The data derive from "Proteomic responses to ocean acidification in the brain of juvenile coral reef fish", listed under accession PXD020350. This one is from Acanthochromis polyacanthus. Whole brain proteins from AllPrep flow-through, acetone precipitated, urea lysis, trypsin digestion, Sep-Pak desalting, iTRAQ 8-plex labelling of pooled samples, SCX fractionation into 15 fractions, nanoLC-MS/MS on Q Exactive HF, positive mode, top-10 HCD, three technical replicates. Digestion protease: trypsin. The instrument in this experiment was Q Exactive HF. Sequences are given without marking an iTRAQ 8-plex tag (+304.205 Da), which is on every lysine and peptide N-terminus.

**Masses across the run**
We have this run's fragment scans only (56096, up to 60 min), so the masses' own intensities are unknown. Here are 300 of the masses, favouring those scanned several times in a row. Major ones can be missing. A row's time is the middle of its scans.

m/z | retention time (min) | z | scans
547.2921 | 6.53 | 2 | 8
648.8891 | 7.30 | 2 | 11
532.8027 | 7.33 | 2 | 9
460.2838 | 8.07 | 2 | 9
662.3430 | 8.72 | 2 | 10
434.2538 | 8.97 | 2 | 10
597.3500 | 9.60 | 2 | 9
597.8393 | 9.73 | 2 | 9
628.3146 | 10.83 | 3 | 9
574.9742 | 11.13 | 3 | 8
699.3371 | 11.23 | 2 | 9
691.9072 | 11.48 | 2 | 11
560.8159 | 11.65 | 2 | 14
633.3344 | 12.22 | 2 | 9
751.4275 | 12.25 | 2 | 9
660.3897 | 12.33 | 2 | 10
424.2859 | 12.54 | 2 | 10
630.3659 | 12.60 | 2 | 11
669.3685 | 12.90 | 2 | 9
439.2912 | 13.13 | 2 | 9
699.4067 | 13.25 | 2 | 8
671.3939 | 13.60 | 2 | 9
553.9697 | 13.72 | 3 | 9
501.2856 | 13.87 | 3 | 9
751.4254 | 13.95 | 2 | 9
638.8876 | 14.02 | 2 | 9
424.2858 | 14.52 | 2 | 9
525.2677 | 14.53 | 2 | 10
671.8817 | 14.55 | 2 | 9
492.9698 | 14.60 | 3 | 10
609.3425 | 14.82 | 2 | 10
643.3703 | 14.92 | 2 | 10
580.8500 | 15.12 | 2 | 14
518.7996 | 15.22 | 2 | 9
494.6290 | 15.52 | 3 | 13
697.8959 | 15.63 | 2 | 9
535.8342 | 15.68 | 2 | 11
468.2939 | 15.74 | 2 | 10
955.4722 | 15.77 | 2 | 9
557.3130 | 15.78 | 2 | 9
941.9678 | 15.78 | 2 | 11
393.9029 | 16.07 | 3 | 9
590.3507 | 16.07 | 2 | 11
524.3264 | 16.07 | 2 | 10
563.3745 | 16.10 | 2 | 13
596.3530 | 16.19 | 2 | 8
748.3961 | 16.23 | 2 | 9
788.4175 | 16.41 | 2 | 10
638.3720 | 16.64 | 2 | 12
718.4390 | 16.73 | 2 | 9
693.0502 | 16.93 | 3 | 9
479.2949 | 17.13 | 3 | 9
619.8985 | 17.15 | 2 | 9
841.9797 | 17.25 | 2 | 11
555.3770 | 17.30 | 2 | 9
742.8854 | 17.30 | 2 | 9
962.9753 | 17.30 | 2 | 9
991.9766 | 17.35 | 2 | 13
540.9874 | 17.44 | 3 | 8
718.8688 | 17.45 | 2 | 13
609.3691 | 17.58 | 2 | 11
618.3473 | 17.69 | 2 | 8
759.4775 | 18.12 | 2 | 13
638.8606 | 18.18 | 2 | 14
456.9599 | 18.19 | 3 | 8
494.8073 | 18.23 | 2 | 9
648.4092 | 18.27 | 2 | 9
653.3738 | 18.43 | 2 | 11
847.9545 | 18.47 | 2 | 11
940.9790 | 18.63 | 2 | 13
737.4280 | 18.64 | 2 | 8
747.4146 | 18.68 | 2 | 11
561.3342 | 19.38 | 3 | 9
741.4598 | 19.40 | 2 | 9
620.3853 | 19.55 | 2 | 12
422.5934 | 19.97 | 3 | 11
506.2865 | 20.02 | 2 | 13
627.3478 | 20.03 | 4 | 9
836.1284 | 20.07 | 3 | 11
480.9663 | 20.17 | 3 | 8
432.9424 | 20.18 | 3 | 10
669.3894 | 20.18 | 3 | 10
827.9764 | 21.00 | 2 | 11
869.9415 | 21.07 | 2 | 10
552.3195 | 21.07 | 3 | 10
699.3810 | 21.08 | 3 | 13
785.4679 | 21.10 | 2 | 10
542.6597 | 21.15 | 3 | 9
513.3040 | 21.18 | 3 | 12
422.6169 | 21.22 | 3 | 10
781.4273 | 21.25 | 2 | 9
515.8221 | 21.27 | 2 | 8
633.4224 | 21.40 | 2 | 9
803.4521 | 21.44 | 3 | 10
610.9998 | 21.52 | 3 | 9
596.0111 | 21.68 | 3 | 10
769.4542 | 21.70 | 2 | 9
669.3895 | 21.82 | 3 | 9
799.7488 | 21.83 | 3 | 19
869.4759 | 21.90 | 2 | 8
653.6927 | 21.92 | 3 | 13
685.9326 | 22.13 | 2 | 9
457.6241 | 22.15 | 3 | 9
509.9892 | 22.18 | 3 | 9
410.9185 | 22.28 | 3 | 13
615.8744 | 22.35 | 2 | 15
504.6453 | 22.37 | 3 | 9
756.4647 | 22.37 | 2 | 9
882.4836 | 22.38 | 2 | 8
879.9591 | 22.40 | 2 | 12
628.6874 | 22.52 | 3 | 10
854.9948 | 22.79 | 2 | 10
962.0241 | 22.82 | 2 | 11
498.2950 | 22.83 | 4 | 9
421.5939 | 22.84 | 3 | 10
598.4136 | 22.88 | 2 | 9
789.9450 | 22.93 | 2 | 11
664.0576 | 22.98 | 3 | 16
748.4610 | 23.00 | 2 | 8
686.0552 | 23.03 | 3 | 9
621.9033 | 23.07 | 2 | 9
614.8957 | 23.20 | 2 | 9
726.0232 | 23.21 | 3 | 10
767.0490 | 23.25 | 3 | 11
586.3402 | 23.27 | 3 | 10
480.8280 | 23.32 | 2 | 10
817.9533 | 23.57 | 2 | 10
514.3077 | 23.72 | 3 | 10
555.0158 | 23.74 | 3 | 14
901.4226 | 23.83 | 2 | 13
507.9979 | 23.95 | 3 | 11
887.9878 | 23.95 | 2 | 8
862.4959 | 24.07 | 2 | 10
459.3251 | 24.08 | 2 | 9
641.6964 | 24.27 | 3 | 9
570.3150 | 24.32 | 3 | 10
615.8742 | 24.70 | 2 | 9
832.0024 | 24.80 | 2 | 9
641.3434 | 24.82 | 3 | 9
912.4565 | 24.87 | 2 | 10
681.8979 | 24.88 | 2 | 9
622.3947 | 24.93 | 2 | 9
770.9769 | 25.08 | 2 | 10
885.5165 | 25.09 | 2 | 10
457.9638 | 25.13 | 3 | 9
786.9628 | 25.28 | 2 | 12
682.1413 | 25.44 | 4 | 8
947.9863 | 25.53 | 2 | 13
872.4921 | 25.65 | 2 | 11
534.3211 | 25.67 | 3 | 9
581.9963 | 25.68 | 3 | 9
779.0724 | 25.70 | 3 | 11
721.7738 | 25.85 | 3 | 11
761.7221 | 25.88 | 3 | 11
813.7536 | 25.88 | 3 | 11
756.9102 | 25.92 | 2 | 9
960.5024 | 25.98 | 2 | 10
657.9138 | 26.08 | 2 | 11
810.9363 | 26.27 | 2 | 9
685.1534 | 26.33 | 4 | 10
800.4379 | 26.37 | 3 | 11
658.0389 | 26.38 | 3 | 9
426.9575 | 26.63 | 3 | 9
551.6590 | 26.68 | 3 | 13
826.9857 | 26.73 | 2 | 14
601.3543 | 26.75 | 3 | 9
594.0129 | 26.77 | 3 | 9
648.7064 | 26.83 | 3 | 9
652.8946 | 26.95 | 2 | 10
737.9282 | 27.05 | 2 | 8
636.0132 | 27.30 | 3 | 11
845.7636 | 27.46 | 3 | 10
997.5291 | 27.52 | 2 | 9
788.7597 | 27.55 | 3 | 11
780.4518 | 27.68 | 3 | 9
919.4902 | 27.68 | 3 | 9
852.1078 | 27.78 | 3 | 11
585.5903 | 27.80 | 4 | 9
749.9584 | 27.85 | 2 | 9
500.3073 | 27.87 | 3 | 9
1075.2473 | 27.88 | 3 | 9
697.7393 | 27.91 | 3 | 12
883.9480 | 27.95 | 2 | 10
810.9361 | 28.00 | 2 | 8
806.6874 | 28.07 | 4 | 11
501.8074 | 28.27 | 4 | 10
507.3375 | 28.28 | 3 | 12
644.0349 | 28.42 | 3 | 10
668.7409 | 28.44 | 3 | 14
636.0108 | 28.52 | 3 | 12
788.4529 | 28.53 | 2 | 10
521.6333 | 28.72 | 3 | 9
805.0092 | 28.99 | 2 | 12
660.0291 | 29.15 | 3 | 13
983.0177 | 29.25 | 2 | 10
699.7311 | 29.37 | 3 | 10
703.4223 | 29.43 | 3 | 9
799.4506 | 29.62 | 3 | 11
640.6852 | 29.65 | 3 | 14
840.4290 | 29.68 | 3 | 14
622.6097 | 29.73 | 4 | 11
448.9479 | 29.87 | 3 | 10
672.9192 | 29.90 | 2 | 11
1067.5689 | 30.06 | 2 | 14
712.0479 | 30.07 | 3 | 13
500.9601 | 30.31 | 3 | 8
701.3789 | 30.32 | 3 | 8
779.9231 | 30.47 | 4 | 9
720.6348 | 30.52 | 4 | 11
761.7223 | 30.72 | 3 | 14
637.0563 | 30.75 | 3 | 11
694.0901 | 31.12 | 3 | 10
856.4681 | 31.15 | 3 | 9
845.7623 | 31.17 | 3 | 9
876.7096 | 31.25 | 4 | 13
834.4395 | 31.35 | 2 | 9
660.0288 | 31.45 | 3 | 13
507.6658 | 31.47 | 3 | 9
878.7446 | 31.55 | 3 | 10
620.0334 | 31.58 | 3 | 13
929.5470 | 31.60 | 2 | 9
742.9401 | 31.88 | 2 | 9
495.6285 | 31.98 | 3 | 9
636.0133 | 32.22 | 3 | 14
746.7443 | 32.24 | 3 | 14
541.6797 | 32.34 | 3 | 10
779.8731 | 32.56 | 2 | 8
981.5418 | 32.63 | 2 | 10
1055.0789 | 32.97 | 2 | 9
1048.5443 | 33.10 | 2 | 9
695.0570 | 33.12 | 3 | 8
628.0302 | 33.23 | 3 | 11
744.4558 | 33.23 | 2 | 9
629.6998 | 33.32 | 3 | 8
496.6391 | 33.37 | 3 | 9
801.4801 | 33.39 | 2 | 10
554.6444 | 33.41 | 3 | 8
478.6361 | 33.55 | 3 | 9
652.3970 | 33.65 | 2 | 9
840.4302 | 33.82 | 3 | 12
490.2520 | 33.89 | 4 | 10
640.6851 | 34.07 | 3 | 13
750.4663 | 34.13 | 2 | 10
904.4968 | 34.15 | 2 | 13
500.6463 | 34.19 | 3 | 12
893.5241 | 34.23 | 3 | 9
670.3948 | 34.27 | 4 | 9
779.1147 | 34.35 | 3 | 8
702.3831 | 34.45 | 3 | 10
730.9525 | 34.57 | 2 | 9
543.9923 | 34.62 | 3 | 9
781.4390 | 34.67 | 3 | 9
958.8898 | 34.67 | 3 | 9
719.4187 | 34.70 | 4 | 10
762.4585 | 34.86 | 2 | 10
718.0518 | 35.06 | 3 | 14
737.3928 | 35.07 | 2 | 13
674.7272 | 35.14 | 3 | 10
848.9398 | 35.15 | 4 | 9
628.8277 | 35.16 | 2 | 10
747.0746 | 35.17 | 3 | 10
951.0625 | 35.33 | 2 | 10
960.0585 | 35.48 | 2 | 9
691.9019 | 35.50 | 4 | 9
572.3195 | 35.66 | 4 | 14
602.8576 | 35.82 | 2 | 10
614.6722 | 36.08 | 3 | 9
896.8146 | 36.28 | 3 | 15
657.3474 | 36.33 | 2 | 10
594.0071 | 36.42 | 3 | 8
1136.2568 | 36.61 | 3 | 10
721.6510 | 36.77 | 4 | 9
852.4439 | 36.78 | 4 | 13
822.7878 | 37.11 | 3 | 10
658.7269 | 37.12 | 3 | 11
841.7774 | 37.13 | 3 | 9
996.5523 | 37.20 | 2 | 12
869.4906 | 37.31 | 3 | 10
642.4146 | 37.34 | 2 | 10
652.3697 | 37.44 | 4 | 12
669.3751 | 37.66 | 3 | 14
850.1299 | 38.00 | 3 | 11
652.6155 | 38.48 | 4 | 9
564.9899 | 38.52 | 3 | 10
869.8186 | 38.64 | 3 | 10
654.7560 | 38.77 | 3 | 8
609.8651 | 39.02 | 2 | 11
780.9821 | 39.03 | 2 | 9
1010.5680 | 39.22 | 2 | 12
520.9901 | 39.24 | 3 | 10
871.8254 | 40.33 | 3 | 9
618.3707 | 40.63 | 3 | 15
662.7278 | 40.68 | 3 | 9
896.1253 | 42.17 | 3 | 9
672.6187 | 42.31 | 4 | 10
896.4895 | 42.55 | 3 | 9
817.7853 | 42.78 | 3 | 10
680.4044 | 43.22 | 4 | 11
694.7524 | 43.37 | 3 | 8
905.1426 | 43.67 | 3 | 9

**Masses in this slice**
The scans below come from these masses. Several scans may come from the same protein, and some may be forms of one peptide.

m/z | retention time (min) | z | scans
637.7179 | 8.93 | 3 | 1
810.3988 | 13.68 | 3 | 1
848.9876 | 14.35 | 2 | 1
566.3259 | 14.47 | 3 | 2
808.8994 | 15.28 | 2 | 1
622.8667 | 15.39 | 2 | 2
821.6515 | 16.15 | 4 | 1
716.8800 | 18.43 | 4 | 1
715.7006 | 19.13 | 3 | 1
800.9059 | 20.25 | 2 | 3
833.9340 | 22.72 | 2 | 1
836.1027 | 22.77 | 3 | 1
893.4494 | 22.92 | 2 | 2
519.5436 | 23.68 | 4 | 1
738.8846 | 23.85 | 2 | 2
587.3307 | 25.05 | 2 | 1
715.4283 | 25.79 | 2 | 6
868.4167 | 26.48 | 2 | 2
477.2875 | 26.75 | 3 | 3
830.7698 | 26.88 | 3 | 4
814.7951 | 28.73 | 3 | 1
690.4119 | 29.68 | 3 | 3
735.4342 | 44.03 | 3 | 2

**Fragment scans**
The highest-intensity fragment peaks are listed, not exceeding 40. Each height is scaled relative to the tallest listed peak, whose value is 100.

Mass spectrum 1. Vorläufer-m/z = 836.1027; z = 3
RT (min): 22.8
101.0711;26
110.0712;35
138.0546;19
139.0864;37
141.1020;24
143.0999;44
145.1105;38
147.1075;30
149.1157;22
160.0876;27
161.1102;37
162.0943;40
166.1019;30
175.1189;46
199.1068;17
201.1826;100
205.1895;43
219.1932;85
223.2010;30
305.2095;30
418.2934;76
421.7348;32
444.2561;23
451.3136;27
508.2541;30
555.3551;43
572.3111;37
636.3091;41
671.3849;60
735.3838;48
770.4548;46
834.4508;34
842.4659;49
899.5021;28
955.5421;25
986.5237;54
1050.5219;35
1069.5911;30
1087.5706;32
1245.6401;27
Likeliest peptide: LHTADLGGQGTTSEVVQSVM[Oxidation]R (0.99)
Protein: Isocitrate dehydrogenase [NAD] subunit, mitochondrial (A0A3Q1FD69)
Assigned peaks:
101.0711	imm(Q)
110.0712	imm(H)
175.1189	y1
305.2095	intact tag
418.2934	b1
421.7348	b5^2
444.2561	y4-64
508.2541	y4
555.3551	b2
572.3111	y5-64
636.3091	y5
671.3849	y6-64
735.3838	y6
770.4548	y7-64
834.4508	y7
842.4659	b5
955.5421	b6
986.5237	y9-64
1050.5219	y9
1069.5911	b8
1087.5706	y10-64
1245.6401	y12-64

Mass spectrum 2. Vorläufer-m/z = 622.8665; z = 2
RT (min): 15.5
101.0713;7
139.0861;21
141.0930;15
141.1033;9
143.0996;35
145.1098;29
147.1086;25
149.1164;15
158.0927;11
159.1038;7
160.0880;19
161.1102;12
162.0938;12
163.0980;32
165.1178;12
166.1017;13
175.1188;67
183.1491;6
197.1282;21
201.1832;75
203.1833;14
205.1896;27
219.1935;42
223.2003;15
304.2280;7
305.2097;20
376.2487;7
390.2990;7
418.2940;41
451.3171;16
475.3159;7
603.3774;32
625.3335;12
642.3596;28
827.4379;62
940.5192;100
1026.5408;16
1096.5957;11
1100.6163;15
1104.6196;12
Likeliest peptide: LGQPIQER (0.95)
Protein: Heat shock protein 4b (A0A3Q1GC59)
Assigned peaks:
101.0713	imm(Q)
158.0927	y1-17
175.1188	y1
390.2990	a1
418.2940	b1
475.3159	b2
603.3774	b3
625.3335	y5-17
642.3596	y5
827.4379	y7

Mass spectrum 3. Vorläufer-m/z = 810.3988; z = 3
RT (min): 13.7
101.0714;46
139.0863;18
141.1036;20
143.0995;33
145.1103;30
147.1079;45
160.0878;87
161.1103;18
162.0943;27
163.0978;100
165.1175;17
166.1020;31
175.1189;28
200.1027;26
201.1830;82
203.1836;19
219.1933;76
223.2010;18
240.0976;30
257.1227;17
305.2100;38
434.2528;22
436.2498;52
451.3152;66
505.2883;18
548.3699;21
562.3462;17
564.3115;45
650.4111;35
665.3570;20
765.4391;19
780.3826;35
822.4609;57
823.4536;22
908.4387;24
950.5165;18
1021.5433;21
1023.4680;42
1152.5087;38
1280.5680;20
Likeliest peptide: MQTDQDEQQAQGDAQK (0.99)
Protein: Heat shock protein 4b (A0A3Q1GC59)
Assigned peaks:
101.0714	imm(Q)
257.1227	internal-AQG
305.2100	intact tag
436.2498	b1
451.3152	y1
562.3462	y2-17
564.3115	b2
650.4111	y3
665.3570	b3
765.4391	y4
780.3826	b4
822.4609	y5
908.4387	b5
950.5165	y6
1021.5433	y7
1023.4680	b6
1152.5087	b7
1280.5680	b8

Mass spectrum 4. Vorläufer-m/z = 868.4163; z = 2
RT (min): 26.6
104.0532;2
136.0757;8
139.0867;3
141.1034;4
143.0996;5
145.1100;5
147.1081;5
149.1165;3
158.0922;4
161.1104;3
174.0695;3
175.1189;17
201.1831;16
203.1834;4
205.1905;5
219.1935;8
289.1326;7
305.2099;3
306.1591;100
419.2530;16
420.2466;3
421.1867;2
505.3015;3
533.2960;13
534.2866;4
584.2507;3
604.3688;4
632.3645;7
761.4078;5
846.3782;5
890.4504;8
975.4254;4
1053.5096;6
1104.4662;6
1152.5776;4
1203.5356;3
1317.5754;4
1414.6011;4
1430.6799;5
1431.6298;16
Likeliest peptide: NNVEEYVYDMR (0.99)
Protein: Heat shock protein 4b (A0A3Q1GC59)
Assigned peaks:
104.0532	imm(M)
136.0757	imm(Y)
158.0922	y1-17
175.1189	y1
289.1326	y2-17
305.2099	intact tag
306.1591	y2
419.2530	b1
421.1867	y3
505.3015	a2
533.2960	b2
584.2507	y4
604.3688	a3
632.3645	b3
761.4078	b4
846.3782	y6
890.4504	b5
975.4254	y7
1053.5096	b6
1104.4662	y8
1152.5776	b7
1203.5356	y9
1317.5754	y10
1430.6799	b9

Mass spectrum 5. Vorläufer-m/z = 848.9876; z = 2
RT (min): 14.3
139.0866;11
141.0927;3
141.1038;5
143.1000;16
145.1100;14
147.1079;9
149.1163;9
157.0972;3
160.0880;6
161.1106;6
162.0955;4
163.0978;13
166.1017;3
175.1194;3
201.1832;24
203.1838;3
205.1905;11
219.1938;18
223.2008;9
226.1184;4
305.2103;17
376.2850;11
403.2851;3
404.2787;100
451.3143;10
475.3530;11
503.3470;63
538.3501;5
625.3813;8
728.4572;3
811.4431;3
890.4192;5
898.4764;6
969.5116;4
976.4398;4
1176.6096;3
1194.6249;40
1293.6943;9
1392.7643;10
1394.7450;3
Likeliest peptide: VVPQASGESSK (0.99)
Protein: Heat shock protein 4b (A0A3Q1GC59)
Assigned peaks:
226.1184	internal-PQ
305.2103	intact tag
376.2850	a1
404.2787	b1
451.3143	y1
475.3530	a2
503.3470	b2
538.3501	y2
625.3813	y3
728.4572	b4
811.4431	y5
898.4764	y6
969.5116	y7
1176.6096	y9-18
1194.6249	y9
1293.6943	y10

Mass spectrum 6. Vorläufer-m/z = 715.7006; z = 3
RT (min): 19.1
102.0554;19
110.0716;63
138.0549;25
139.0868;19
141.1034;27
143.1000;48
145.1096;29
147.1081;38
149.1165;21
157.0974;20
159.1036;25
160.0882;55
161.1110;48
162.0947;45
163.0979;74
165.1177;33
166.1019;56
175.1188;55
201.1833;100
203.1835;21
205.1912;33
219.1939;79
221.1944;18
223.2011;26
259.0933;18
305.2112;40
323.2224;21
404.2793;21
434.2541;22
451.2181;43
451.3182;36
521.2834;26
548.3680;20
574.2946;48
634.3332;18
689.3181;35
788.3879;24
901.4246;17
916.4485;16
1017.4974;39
Likeliest peptide: no reliable match
Some peaks fit a peptide that may have been co-isolated: TDHGADIITQVDSSPQR, charge 3, m/z 715.37; its peaks: y1 175.1188, b2 521.2834, y5 574.2946, y6 689.3181, y7 788.3879, y8 916.4485, y9 1017.4974

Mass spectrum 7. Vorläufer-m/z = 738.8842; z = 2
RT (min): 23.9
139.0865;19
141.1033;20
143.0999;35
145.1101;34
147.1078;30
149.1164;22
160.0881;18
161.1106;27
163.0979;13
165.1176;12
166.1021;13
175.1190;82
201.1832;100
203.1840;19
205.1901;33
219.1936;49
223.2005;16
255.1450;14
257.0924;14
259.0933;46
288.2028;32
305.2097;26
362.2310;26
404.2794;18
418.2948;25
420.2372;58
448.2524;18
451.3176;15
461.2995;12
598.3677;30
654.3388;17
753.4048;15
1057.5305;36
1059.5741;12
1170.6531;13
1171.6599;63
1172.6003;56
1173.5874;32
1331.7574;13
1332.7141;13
Likeliest peptide: DYAVFETATR (0.99)
Protein: Isocitrate dehydrogenase [NAD] subunit, mitochondrial (A0A3Q1FD69)
Assigned peaks:
175.1190	y1
305.2097	intact tag
420.2372	b1
448.2524	y4
654.3388	b3
753.4048	b4
1057.5305	y9

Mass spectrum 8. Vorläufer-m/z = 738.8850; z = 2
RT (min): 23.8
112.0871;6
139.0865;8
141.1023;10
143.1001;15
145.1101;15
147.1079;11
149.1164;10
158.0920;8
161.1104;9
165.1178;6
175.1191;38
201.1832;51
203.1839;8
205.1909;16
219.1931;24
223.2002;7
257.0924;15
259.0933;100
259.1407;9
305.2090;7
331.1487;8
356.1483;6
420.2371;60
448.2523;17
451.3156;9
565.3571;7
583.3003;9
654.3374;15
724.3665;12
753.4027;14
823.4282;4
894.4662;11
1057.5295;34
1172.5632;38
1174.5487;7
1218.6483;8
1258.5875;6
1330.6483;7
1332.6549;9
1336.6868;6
The same precursor as scan 7 and at about the same time. Recurring here: that scan's b1, b3, b4, y1, y4 and y9.
Likeliest peptide: DYAVFETATR (0.99)
Protein: Isocitrate dehydrogenase [NAD] subunit, mitochondrial (A0A3Q1FD69)
Assigned peaks:
112.0871	imm(R-17)
158.0920	y1-17
175.1191	y1
259.1407	y2-17
420.2371	b1
448.2523	y4
583.3003	b2
654.3374	b3
724.3665	y6
753.4027	b4
823.4282	y7
894.4662	y8
1057.5295	y9

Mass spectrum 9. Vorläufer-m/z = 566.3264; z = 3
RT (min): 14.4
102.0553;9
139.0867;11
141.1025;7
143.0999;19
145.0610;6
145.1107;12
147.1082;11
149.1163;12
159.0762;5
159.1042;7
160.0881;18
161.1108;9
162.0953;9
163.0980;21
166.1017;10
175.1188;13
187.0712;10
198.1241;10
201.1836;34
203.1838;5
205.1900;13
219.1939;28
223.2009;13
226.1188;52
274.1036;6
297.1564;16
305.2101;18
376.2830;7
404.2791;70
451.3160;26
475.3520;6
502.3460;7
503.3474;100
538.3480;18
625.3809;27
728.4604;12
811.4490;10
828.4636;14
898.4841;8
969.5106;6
Same neutral mass as scan 5, in a different charge state and at about the same time. Recurring here: scan 5's b1, b2, b4, y1, y2, y3, y5 and y7.
Likeliest peptide: VVPQASGESSK (0.99)
Protein: Heat shock protein 4b (A0A3Q1GC59)
Assigned peaks:
102.0553	imm(E)
145.0610	internal-SG
159.0762	internal-AS
187.0712	internal-GE
198.1241	internal-PQ-28
226.1188	internal-PQ
274.1036	internal-SGE
297.1564	internal-PQA
305.2101	intact tag
376.2830	a1
404.2791	b1
451.3160	y1
475.3520	a2
503.3474	b2
538.3480	y2
625.3809	y3
728.4604	b4
811.4490	y5
969.5106	y7

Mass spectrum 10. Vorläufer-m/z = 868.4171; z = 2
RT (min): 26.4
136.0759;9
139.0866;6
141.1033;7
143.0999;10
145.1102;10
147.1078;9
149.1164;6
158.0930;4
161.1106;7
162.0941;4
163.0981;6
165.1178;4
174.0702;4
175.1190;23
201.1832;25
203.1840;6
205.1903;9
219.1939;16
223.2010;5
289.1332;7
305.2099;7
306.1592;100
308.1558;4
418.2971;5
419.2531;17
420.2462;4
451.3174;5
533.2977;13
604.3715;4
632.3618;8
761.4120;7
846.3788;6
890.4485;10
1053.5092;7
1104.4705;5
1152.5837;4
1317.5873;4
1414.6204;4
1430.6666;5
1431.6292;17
Same precursor as scan 4 and at about the same time. The peaks in common include that scan's b6, b7, b9, y1, y2, y6, y8 and y10.
Likeliest peptide: NNVEEYVYDMR (0.99)
Protein: Heat shock protein 4b (A0A3Q1GC59)
Assigned peaks:
136.0759	imm(Y)
158.0930	y1-17
175.1190	y1
289.1332	y2-17
305.2099	intact tag
306.1592	y2
419.2531	b1
533.2977	b2
604.3715	a3
632.3618	b3
761.4120	b4
846.3788	y6
890.4485	b5
1053.5092	b6
1104.4705	y8
1152.5837	b7
1317.5873	y10
1430.6666	b9

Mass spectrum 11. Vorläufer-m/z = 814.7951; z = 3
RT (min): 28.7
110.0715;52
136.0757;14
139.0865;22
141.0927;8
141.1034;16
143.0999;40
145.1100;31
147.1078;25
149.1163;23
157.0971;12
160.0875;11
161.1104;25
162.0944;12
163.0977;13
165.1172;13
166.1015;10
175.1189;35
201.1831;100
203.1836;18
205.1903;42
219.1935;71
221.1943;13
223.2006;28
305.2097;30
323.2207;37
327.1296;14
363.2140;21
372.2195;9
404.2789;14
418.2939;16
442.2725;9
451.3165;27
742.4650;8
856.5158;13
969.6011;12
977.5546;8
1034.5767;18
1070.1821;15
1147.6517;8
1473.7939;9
Likeliest peptide: HTVTLIPGDGIGPELLNHVR (0.90)
Protein: Isocitrate dehydrogenase [NAD] subunit, mitochondrial (A0A3Q1FD69)
Assigned peaks:
110.0715	imm(H)
175.1189	y1
305.2097	intact tag
327.1296	internal-PGDG
363.2140	b4-18^2
372.2195	b4^2
442.2725	b1
856.5158	b5
969.6011	b6
977.5546	y8
1034.5767	y9
1147.6517	y10
1473.7939	y14

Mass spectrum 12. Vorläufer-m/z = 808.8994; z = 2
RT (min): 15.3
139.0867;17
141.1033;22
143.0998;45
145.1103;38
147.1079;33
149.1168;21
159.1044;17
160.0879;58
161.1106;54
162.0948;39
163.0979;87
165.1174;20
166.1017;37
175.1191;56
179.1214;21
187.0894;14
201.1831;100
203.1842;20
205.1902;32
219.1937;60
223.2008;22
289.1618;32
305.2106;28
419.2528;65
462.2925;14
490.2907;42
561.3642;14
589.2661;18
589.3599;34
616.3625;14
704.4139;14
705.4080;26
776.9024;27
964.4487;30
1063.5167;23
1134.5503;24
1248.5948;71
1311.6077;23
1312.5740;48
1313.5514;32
Likeliest peptide: NAVFTTM[Oxidation]NENR (0.99)
Protein: Isocitrate dehydrogenase [NAD] subunit, mitochondrial (A0A3Q1FD69)
Assigned peaks:
175.1191	y1
289.1618	y2
305.2106	intact tag
419.2528	b1
462.2925	a2
490.2907	b2
561.3642	a3
589.3599	b3
776.9024	precursor-64^2
964.4487	y8-64
1063.5167	y9-64
1134.5503	y10-64
1311.6077	b9-17

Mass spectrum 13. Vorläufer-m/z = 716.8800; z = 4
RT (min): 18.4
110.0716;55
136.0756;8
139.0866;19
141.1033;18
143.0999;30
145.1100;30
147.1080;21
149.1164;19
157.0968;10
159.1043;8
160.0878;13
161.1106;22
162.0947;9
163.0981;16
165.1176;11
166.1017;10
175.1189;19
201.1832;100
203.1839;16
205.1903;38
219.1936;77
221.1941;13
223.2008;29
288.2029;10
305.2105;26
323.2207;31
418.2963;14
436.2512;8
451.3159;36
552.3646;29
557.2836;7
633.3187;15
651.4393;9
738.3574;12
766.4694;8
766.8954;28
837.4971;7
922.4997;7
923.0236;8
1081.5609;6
Likeliest peptide: MKEEQYDHLDEADVTK at M+1 (0.99)
Protein: Heat shock protein 4b (A0A3Q1GC59)
Assigned peaks:
110.0716	imm(H)
136.0756	imm(Y)
305.2105	intact tag
436.2512	b1
451.3159	y1
552.3646	y2
557.2836	b8^3
633.3187	b10^3
651.4393	y3
738.3574	b13^3
766.4694	y4
766.8954	b7^2
837.4971	y5
1081.5609	y7

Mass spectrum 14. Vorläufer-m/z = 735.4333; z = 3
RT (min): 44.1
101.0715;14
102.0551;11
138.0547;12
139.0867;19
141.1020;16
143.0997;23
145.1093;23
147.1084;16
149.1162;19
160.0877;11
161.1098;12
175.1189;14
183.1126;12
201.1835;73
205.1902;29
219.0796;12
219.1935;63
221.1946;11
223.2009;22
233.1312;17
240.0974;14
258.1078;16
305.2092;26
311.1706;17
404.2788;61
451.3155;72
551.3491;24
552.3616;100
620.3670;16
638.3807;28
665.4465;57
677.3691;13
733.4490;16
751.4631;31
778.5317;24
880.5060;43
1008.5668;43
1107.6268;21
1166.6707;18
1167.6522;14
Likeliest peptide: VFSIEQVTAM[Oxidation]LLTK (0.99)
Protein: Heat shock protein 4b (A0A3Q1GC59)
Assigned peaks:
101.0715	imm(Q)
102.0551	imm(E)
219.0796	internal-AM[Oxidation]
240.0974	internal-EQ-18
258.1078	internal-EQ
305.2092	intact tag
404.2788	b1
451.3155	y1
551.3491	b2
552.3616	y2
620.3670	b3-18
638.3807	b3
665.4465	y3
733.4490	b4-18
751.4631	b4
778.5317	y4
880.5060	b5
1008.5668	b6
1107.6268	b7

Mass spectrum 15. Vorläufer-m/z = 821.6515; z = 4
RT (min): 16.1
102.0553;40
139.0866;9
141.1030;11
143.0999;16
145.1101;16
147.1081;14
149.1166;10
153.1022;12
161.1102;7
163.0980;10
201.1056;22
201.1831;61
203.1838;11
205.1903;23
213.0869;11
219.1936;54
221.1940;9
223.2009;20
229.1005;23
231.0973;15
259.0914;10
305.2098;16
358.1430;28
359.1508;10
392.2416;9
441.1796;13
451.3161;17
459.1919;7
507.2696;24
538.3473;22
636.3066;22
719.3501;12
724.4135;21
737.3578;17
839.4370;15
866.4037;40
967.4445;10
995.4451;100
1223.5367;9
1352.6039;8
Likeliest peptide: SDETEEPMETEQATEKDGESK at M+1 (0.90); or SDETEEPMETEQ[Deamidated]ATEKDGESK (0.10)
Protein: Heat shock protein 4b (A0A3Q1GC59)
Assigned peaks (best match):
102.0553	imm(E)
305.2098	intact tag
358.1430	internal-EPM
392.2416	b1
451.3161	y1
459.1919	internal-PMET
507.2696	b2
538.3473	y2
636.3066	b3
719.3501	b4-18
724.4135	y4
737.3578	b4
839.4370	y5
866.4037	b5
967.4445	a6
995.4451	b6
1223.5367	b8

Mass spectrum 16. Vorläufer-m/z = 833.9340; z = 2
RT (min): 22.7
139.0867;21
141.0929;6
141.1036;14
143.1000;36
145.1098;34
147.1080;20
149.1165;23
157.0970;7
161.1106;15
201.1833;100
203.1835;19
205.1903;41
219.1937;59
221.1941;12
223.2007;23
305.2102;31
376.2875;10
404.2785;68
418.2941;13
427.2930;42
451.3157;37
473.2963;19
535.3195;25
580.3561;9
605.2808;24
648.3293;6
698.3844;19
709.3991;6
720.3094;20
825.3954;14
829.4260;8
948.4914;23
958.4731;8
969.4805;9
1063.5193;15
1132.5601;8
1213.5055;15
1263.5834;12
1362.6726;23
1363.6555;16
Likeliest peptide: VMYMEEEK (0.99)
Protein: Heat shock protein 4b (A0A3Q1GC59)
Assigned peaks:
305.2102	intact tag
376.2875	a1
404.2785	b1
451.3157	y1
535.3195	b2
580.3561	y2
698.3844	b3
709.3991	y3
829.4260	b4
958.4731	b5
969.4805	y5
1263.5834	y7

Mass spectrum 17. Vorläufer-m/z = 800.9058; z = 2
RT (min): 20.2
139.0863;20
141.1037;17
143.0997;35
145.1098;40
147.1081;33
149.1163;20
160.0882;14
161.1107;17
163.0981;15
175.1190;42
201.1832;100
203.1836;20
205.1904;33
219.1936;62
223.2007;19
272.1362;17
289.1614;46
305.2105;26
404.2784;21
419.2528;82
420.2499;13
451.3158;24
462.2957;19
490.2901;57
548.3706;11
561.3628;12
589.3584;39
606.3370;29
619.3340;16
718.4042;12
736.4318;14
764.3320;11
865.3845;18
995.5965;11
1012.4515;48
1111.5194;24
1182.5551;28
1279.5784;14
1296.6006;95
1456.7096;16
Relative to scan 12, this peptide measures about 15.99 Da lighter. The peaks in common include that scan's b1, b2, b3, y1 and y2.
Likeliest peptide: NAVFTTMNENR (0.99)
Protein: Isocitrate dehydrogenase [NAD] subunit, mitochondrial (A0A3Q1FD69)
Assigned peaks:
175.1190	y1
272.1362	y2-17
289.1614	y2
305.2105	intact tag
419.2528	b1
462.2957	a2
490.2901	b2
561.3628	a3
589.3584	b3
736.4318	b4
764.3320	y6
865.3845	y7
1012.4515	y8
1111.5194	y9
1182.5551	y10

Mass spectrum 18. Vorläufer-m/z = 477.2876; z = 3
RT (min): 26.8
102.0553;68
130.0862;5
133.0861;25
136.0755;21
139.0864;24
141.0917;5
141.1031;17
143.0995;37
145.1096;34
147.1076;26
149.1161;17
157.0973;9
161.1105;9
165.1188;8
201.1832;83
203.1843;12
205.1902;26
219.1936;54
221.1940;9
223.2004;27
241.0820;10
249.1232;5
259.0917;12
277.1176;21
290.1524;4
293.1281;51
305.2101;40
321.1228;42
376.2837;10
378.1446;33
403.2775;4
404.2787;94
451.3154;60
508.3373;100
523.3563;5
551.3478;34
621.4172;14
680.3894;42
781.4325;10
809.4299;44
Likeliest peptide: VFEELGK (0.99)
Protein: Heat shock protein 4b (A0A3Q1GC59)
Assigned peaks:
102.0553	imm(E)
305.2101	intact tag
376.2837	a1
404.2787	b1
451.3154	y1
508.3373	y2
523.3563	a2
551.3478	b2
621.4172	y3
680.3894	b3
781.4325	a4
809.4299	b4

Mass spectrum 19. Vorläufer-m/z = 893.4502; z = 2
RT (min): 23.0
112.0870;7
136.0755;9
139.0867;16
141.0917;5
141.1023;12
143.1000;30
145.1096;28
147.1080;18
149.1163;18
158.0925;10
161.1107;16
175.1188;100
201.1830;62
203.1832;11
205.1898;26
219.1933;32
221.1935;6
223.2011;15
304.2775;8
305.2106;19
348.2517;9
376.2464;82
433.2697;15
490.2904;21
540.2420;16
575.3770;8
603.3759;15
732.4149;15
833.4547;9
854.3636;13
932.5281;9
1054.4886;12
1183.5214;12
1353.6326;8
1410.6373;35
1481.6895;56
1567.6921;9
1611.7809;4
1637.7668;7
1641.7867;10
Likeliest peptide: AGGIETVANEYSDR (0.99)
Protein: Heat shock protein 4b (A0A3Q1GC59)
Assigned peaks:
112.0870	imm(R-17)
136.0755	imm(Y)
158.0925	y1-17
175.1188	y1
305.2106	intact tag
348.2517	a1
376.2464	b1
433.2697	b2
490.2904	b3
540.2420	y4
575.3770	a4
603.3759	b4
732.4149	b5
833.4547	b6
854.3636	y7
932.5281	b7
1054.4886	y9
1183.5214	y10
1353.6326	y12
1410.6373	y13
1611.7809	b13

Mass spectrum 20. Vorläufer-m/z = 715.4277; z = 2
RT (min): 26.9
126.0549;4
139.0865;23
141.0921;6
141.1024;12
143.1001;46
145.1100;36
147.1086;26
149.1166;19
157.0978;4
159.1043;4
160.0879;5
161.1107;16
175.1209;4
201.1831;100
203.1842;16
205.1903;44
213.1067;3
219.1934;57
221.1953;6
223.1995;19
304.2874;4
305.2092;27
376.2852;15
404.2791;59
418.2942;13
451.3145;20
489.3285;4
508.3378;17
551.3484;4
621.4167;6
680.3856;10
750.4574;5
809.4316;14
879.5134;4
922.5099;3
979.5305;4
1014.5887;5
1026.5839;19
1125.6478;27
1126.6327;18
The same neutral mass as scan 18, in a different charge state and at about the same time. The peaks in common include that scan's b1, b2, b3, b4, y1, y2 and y3.
Likeliest peptide: VFEELGK (0.99)
Protein: Heat shock protein 4b (A0A3Q1GC59)
Assigned peaks:
305.2092	intact tag
376.2852	a1
404.2791	b1
451.3145	y1
508.3378	y2
551.3484	b2
621.4167	y3
680.3856	b3
750.4574	y4
809.4316	b4
879.5134	y5
922.5099	b5
979.5305	b6
1026.5839	y6

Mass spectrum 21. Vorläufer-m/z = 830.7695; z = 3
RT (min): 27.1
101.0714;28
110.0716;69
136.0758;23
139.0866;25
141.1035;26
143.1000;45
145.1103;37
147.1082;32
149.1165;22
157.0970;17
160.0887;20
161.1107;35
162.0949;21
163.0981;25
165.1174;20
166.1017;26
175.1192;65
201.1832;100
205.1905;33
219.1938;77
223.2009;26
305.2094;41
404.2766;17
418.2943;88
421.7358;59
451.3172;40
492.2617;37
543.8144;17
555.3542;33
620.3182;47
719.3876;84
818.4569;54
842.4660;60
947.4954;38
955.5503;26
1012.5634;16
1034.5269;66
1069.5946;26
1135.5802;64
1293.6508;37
Relative to scan 1, the neutral mass is about 16.00 Da lighter. Shared peaks include that scan's b1, b2, b5, b5^2, b6, b8 and y1. Shifted by that mass: scan 1's y4 to 492.2617, y5 to 620.3182, y6 to 719.3876, y7 to 818.4569, y9 to 1034.5269.
Likeliest peptide: LHTADLGGQGTTSEVVQSVMR (0.99)
Protein: Isocitrate dehydrogenase [NAD] subunit, mitochondrial (A0A3Q1FD69)
Assigned peaks:
101.0714	imm(Q)
110.0716	imm(H)
175.1192	y1
418.2943	b1
421.7358	b5^2
492.2617	y4
555.3542	b2
620.3182	y5
719.3876	y6
818.4569	y7
842.4660	b5
947.4954	y8
955.5503	b6
1012.5634	b7
1034.5269	y9
1069.5946	b8
1135.5802	y10
1293.6508	y12

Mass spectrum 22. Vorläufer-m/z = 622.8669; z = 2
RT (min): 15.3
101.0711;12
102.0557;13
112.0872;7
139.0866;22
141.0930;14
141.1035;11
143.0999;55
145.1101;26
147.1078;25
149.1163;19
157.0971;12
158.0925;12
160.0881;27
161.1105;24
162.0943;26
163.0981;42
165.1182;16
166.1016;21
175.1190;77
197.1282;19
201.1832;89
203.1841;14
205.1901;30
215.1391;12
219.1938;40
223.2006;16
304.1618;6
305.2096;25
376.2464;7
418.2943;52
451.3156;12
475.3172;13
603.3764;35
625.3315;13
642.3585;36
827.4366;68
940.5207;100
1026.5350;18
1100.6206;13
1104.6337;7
The same precursor as scan 2 and at about the same time. Recurring here: that scan's b1, b2, b3, y1, y5 and y7.
Likeliest peptide: LGQPIQER (0.98)
Protein: Heat shock protein 4b (A0A3Q1GC59)
Assigned peaks:
101.0711	imm(Q)
102.0557	imm(E)
112.0872	imm(R-17)
158.0925	y1-17
175.1190	y1
304.1618	y2
418.2943	b1
475.3172	b2
603.3764	b3
625.3315	y5-17
642.3585	y5
827.4366	y7

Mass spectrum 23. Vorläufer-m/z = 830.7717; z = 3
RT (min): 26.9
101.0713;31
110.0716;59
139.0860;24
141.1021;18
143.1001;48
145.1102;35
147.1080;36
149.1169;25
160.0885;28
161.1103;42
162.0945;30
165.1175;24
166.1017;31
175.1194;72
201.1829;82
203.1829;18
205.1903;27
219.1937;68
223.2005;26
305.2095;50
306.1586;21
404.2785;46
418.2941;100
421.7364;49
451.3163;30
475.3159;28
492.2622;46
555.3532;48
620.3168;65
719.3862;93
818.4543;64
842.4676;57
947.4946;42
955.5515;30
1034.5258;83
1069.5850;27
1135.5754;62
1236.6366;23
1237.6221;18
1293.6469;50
The same precursor as scan 21 and at about the same time. The peaks in common include scan 21's y4, y5, y6, y7, y8, y9, y10 and y12.
Likeliest peptide: LHTADLGGQGTTSEVVQSVMR (0.99)
Protein: Isocitrate dehydrogenase [NAD] subunit, mitochondrial (A0A3Q1FD69)
Assigned peaks:
101.0713	imm(Q)
110.0716	imm(H)
175.1194	y1
305.2095	intact tag
306.1586	y2
418.2941	b1
421.7364	b5^2
492.2622	y4
555.3532	b2
620.3168	y5
719.3862	y6
818.4543	y7
842.4676	b5
947.4946	y8
955.5515	b6
1034.5258	y9
1069.5850	b8
1135.5754	y10
1236.6366	y11
1293.6469	y12

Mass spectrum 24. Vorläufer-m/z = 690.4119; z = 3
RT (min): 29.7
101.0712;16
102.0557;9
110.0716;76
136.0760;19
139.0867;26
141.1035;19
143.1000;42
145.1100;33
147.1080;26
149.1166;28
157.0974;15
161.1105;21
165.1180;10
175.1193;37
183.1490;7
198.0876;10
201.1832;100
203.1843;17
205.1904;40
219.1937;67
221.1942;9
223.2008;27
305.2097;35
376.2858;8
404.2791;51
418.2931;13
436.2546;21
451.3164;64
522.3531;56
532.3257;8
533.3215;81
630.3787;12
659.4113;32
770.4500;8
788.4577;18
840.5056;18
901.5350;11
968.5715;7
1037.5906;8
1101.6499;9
Likeliest peptide: VEPPLQSLLEHAK (0.99)
Protein: Heat shock protein 4b (A0A3Q1GC59)
Assigned peaks:
101.0712	imm(Q)
102.0557	imm(E)
110.0716	imm(H)
305.2097	intact tag
376.2858	a1
404.2791	b1
436.2546	internal-PPLQ
451.3164	y1
522.3531	y2
533.3215	b2
630.3787	b3
659.4113	y3
770.4500	y4-18
788.4577	y4
840.5056	b5
901.5350	y5
968.5715	b6
1037.5906	b7-18
1101.6499	y7

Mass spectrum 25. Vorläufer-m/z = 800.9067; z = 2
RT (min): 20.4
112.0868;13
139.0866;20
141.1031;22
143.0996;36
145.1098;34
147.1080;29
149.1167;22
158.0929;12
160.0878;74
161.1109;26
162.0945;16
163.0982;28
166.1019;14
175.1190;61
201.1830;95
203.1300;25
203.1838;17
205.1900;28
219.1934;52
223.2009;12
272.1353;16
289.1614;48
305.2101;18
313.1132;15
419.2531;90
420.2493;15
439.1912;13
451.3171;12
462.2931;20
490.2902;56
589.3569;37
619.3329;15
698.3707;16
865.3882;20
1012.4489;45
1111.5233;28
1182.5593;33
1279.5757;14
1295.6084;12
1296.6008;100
The same precursor as scan 17 and at about the same time. Recurring here: that scan's b2, b3, y1, y2, y7, y8, y9 and y10.
Likeliest peptide: NAVFTTMNENR (0.99)
Protein: Isocitrate dehydrogenase [NAD] subunit, mitochondrial (A0A3Q1FD69)
Assigned peaks:
112.0868	imm(R-17)
158.0929	y1-17
175.1190	y1
272.1353	y2-17
289.1614	y2
305.2101	intact tag
419.2531	b1
462.2931	a2
490.2902	b2
589.3569	b3
865.3882	y7
1012.4489	y8
1111.5233	y9
1182.5593	y10
1295.6084	b9-17

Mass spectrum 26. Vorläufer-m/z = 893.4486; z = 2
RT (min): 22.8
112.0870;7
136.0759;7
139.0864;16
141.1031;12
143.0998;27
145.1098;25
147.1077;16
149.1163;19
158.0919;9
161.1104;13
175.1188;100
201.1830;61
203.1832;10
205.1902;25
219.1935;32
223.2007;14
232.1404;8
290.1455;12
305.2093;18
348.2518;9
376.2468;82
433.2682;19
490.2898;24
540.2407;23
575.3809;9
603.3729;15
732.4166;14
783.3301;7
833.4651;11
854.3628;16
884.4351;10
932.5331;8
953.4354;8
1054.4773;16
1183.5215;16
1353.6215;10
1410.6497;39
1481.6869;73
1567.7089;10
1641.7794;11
The same precursor as scan 19 and at about the same time. The peaks in common include that scan's b7, y1, y4, y7, y9, y10, y12 and y13.
Likeliest peptide: AGGIETVANEYSDR (0.99)
Protein: Heat shock protein 4b (A0A3Q1GC59)
Assigned peaks:
112.0870	imm(R-17)
136.0759	imm(Y)
158.0919	y1-17
175.1188	y1
290.1455	y2
305.2093	intact tag
348.2518	a1
376.2468	b1
433.2682	b2
490.2898	b3
540.2407	y4
575.3809	a4
603.3729	b4
732.4166	b5
783.3301	y6
833.4651	b6
854.3628	y7
884.4351	precursor-18^2
932.5331	b7
953.4354	y8
1054.4773	y9
1183.5215	y10
1353.6215	y12
1410.6497	y13

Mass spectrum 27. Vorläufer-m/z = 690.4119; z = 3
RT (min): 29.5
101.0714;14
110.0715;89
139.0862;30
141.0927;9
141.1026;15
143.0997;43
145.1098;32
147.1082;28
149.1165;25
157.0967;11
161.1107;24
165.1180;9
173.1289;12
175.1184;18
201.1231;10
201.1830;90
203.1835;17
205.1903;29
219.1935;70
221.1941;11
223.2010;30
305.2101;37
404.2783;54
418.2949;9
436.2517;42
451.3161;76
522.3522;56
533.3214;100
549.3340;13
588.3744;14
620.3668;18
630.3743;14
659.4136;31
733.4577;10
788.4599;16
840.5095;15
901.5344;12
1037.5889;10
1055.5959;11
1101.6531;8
The same precursor as scan 24 and at about the same time. Recurring here: that scan's b3, b5, y1, y2, y3, y4, y5 and y7.
Likeliest peptide: VEPPLQSLLEHAK (0.99)
Protein: Heat shock protein 4b (A0A3Q1GC59)
Assigned peaks:
101.0714	imm(Q)
110.0715	imm(H)
173.1289	internal-SL-28
201.1231	internal-SL
305.2101	intact tag
404.2783	b1
436.2517	internal-PPLQ
451.3161	y1
522.3522	y2
533.3214	b2
630.3743	b3
659.4136	y3
788.4599	y4
840.5095	b5
901.5344	y5
1037.5889	b7-18
1055.5959	b7
1101.6531	y7

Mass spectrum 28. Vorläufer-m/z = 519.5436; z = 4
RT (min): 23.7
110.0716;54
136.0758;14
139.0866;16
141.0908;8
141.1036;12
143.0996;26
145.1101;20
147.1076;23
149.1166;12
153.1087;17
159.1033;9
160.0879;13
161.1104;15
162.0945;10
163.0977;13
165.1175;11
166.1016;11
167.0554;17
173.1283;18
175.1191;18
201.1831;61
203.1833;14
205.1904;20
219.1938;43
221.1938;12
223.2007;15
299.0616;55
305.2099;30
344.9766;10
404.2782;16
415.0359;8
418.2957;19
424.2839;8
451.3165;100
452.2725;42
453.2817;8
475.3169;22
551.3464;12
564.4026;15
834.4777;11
Likeliest peptide: FVSESDRDALSLK (0.90)
Protein: Heat shock protein 4b (A0A3Q1GC59)
Assigned peaks:
305.2099	intact tag
424.2839	a1
451.3165	y1
452.2725	b1
551.3464	b2
564.4026	y2

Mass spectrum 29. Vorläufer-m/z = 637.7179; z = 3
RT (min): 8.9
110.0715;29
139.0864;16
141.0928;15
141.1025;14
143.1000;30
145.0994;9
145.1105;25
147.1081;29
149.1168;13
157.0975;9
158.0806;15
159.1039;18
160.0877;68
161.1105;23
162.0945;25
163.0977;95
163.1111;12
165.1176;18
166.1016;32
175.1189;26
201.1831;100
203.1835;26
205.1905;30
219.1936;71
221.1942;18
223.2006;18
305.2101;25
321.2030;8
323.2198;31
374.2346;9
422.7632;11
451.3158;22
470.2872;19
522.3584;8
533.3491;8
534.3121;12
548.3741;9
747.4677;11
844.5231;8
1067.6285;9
Likeliest peptide: KSDQPPQAK (0.90)
Protein: Heat shock protein 4b (A0A3Q1GC59)
Assigned peaks:
305.2101	intact tag
374.2346	y4^2
422.7632	y5^2
451.3158	y1
470.2872	b3^2
522.3584	y2
534.3121	b4^2
747.4677	y4
844.5231	y5
1067.6285	b4

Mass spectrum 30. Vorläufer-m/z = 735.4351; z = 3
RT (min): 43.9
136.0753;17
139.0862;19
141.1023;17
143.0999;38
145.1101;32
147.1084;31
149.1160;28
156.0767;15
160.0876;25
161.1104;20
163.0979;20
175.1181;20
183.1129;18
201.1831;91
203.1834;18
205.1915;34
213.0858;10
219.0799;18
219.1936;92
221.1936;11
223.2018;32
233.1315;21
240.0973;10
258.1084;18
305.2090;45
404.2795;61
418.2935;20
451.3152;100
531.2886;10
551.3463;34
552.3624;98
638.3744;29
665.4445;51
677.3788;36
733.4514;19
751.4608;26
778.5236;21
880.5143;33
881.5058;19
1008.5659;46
Same precursor as scan 14 and at about the same time. Recurring here: that scan's b3, b4, b5, b6, y1, y2, y3 and y4.
Likeliest peptide: VFSIEQVTAM[Oxidation]LLTK (0.99)
Protein: Heat shock protein 4b (A0A3Q1GC59)
Assigned peaks:
305.2090	intact tag
404.2795	b1
451.3152	y1
551.3463	b2
552.3624	y2
638.3744	b3
665.4445	y3
733.4514	b4-18
751.4608	b4
778.5236	y4
880.5143	b5
1008.5659	b6

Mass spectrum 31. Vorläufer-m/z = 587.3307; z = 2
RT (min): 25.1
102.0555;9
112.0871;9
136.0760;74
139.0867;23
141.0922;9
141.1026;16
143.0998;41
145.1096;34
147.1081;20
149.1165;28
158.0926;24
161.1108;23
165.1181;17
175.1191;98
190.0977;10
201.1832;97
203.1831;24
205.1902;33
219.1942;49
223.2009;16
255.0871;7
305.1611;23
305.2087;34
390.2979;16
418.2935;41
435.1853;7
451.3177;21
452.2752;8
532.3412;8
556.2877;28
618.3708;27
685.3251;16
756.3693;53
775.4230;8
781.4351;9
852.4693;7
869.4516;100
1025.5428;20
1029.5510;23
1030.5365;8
Likeliest peptide: IAEYAFR (0.99)
Protein: Isocitrate dehydrogenase [NAD] subunit, mitochondrial (A0A3Q1FD69)
Assigned peaks:
102.0555	imm(E)
112.0871	imm(R-17)
136.0760	imm(Y)
158.0926	y1-17
175.1191	y1
305.1611	y2-17
305.2087	intact tag
390.2979	a1
418.2935	b1
435.1853	internal-AEYA
556.2877	y4
618.3708	b3
685.3251	y5
756.3693	y6
781.4351	b4
852.4693	b5

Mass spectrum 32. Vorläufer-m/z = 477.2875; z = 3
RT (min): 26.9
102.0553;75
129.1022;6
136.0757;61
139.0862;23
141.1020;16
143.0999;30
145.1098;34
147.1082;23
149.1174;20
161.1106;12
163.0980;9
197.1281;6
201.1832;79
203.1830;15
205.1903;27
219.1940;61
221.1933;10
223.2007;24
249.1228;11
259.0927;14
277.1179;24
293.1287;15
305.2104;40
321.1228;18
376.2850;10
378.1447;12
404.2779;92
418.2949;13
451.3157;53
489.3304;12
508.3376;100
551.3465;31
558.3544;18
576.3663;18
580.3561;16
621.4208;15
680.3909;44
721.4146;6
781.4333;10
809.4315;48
Same neutral mass as scan 20, at another charge and at about the same time. The peaks in common include scan 20's b1, b2, b3, b4, y1, y2 and y3.
Likeliest peptide: VFEELGK (0.99)
Protein: Heat shock protein 4b (A0A3Q1GC59)
Assigned peaks:
102.0553	imm(E)
305.2104	intact tag
376.2850	a1
404.2779	b1
451.3157	y1
508.3376	y2
551.3465	b2
621.4208	y3
680.3909	b3
781.4333	a4
809.4315	b4

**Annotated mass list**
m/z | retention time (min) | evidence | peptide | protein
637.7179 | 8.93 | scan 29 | KSDQPPQAK | Heat shock protein 4b (A0A3Q1GC59)
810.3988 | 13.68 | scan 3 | MQTDQDEQQAQGDAQK | Heat shock protein 4b (A0A3Q1GC59)
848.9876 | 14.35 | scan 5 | VVPQASGESSK | Heat shock protein 4b (A0A3Q1GC59)
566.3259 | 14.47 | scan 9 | VVPQASGESSK | Heat shock protein 4b (A0A3Q1GC59)
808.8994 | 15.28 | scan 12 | NAVFTTM[Oxidation]NENR | Isocitrate dehydrogenase [NAD] subunit, mitochondrial (A0A3Q1FD69)
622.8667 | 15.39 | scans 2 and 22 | LGQPIQER | Heat shock protein 4b (A0A3Q1GC59)
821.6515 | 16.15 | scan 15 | SDETEEPMETEQATEKDGESK at M+1 | Heat shock protein 4b (A0A3Q1GC59)
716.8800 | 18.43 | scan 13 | MKEEQYDHLDEADVTK at M+1 | Heat shock protein 4b (A0A3Q1GC59)
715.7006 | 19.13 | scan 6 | not assigned | -
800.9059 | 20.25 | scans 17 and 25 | NAVFTTMNENR | Isocitrate dehydrogenase [NAD] subunit, mitochondrial (A0A3Q1FD69)
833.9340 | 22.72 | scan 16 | VMYMEEEK | Heat shock protein 4b (A0A3Q1GC59)
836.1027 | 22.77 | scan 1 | LHTADLGGQGTTSEVVQSVM[Oxidation]R | Isocitrate dehydrogenase [NAD] subunit, mitochondrial (A0A3Q1FD69)
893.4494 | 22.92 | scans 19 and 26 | AGGIETVANEYSDR | Heat shock protein 4b (A0A3Q1GC59)
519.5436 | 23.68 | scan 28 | FVSESDRDALSLK | Heat shock protein 4b (A0A3Q1GC59)
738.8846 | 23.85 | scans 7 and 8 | DYAVFETATR | Isocitrate dehydrogenase [NAD] subunit, mitochondrial (A0A3Q1FD69)
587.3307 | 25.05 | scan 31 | IAEYAFR | Isocitrate dehydrogenase [NAD] subunit, mitochondrial (A0A3Q1FD69)
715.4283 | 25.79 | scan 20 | VFEELGK | Heat shock protein 4b (A0A3Q1GC59)
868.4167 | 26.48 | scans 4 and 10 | NNVEEYVYDMR | Heat shock protein 4b (A0A3Q1GC59)
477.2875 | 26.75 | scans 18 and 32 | VFEELGK | Heat shock protein 4b (A0A3Q1GC59)
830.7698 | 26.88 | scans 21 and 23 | LHTADLGGQGTTSEVVQSVMR | Isocitrate dehydrogenase [NAD] subunit, mitochondrial (A0A3Q1FD69)
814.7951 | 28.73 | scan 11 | HTVTLIPGDGIGPELLNHVR | Isocitrate dehydrogenase [NAD] subunit, mitochondrial (A0A3Q1FD69)
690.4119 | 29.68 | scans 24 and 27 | VEPPLQSLLEHAK | Heat shock protein 4b (A0A3Q1GC59)
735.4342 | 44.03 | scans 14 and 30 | VFSIEQVTAM[Oxidation]LLTK | Heat shock protein 4b (A0A3Q1GC59)

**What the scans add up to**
- Scans 1, 7, 8, 11, 12, 17, 21, 23, 25 and 31: 5 peptides of Isocitrate dehydrogenase [NAD] subunit, mitochondrial (A0A3Q1FD69). These scans cover residues 57-76, 203-209, 305-314 and 353-384 of its 396 residues.
- Scans 2, 3, 4, 5, 9, 10, 13, 14, 15, 16, 18, 19, 20, 22, 24, 26, 27, 28, 29, 30 and 32: 13 peptides of Heat shock protein 4b (A0A3Q1GC59). These scans cover residues 20-33, 103-124, 317-329, 467-477, 503-539, 564-572, 623-633, 643-655, 685-692, 702-708 and 722-737 of its 844 residues.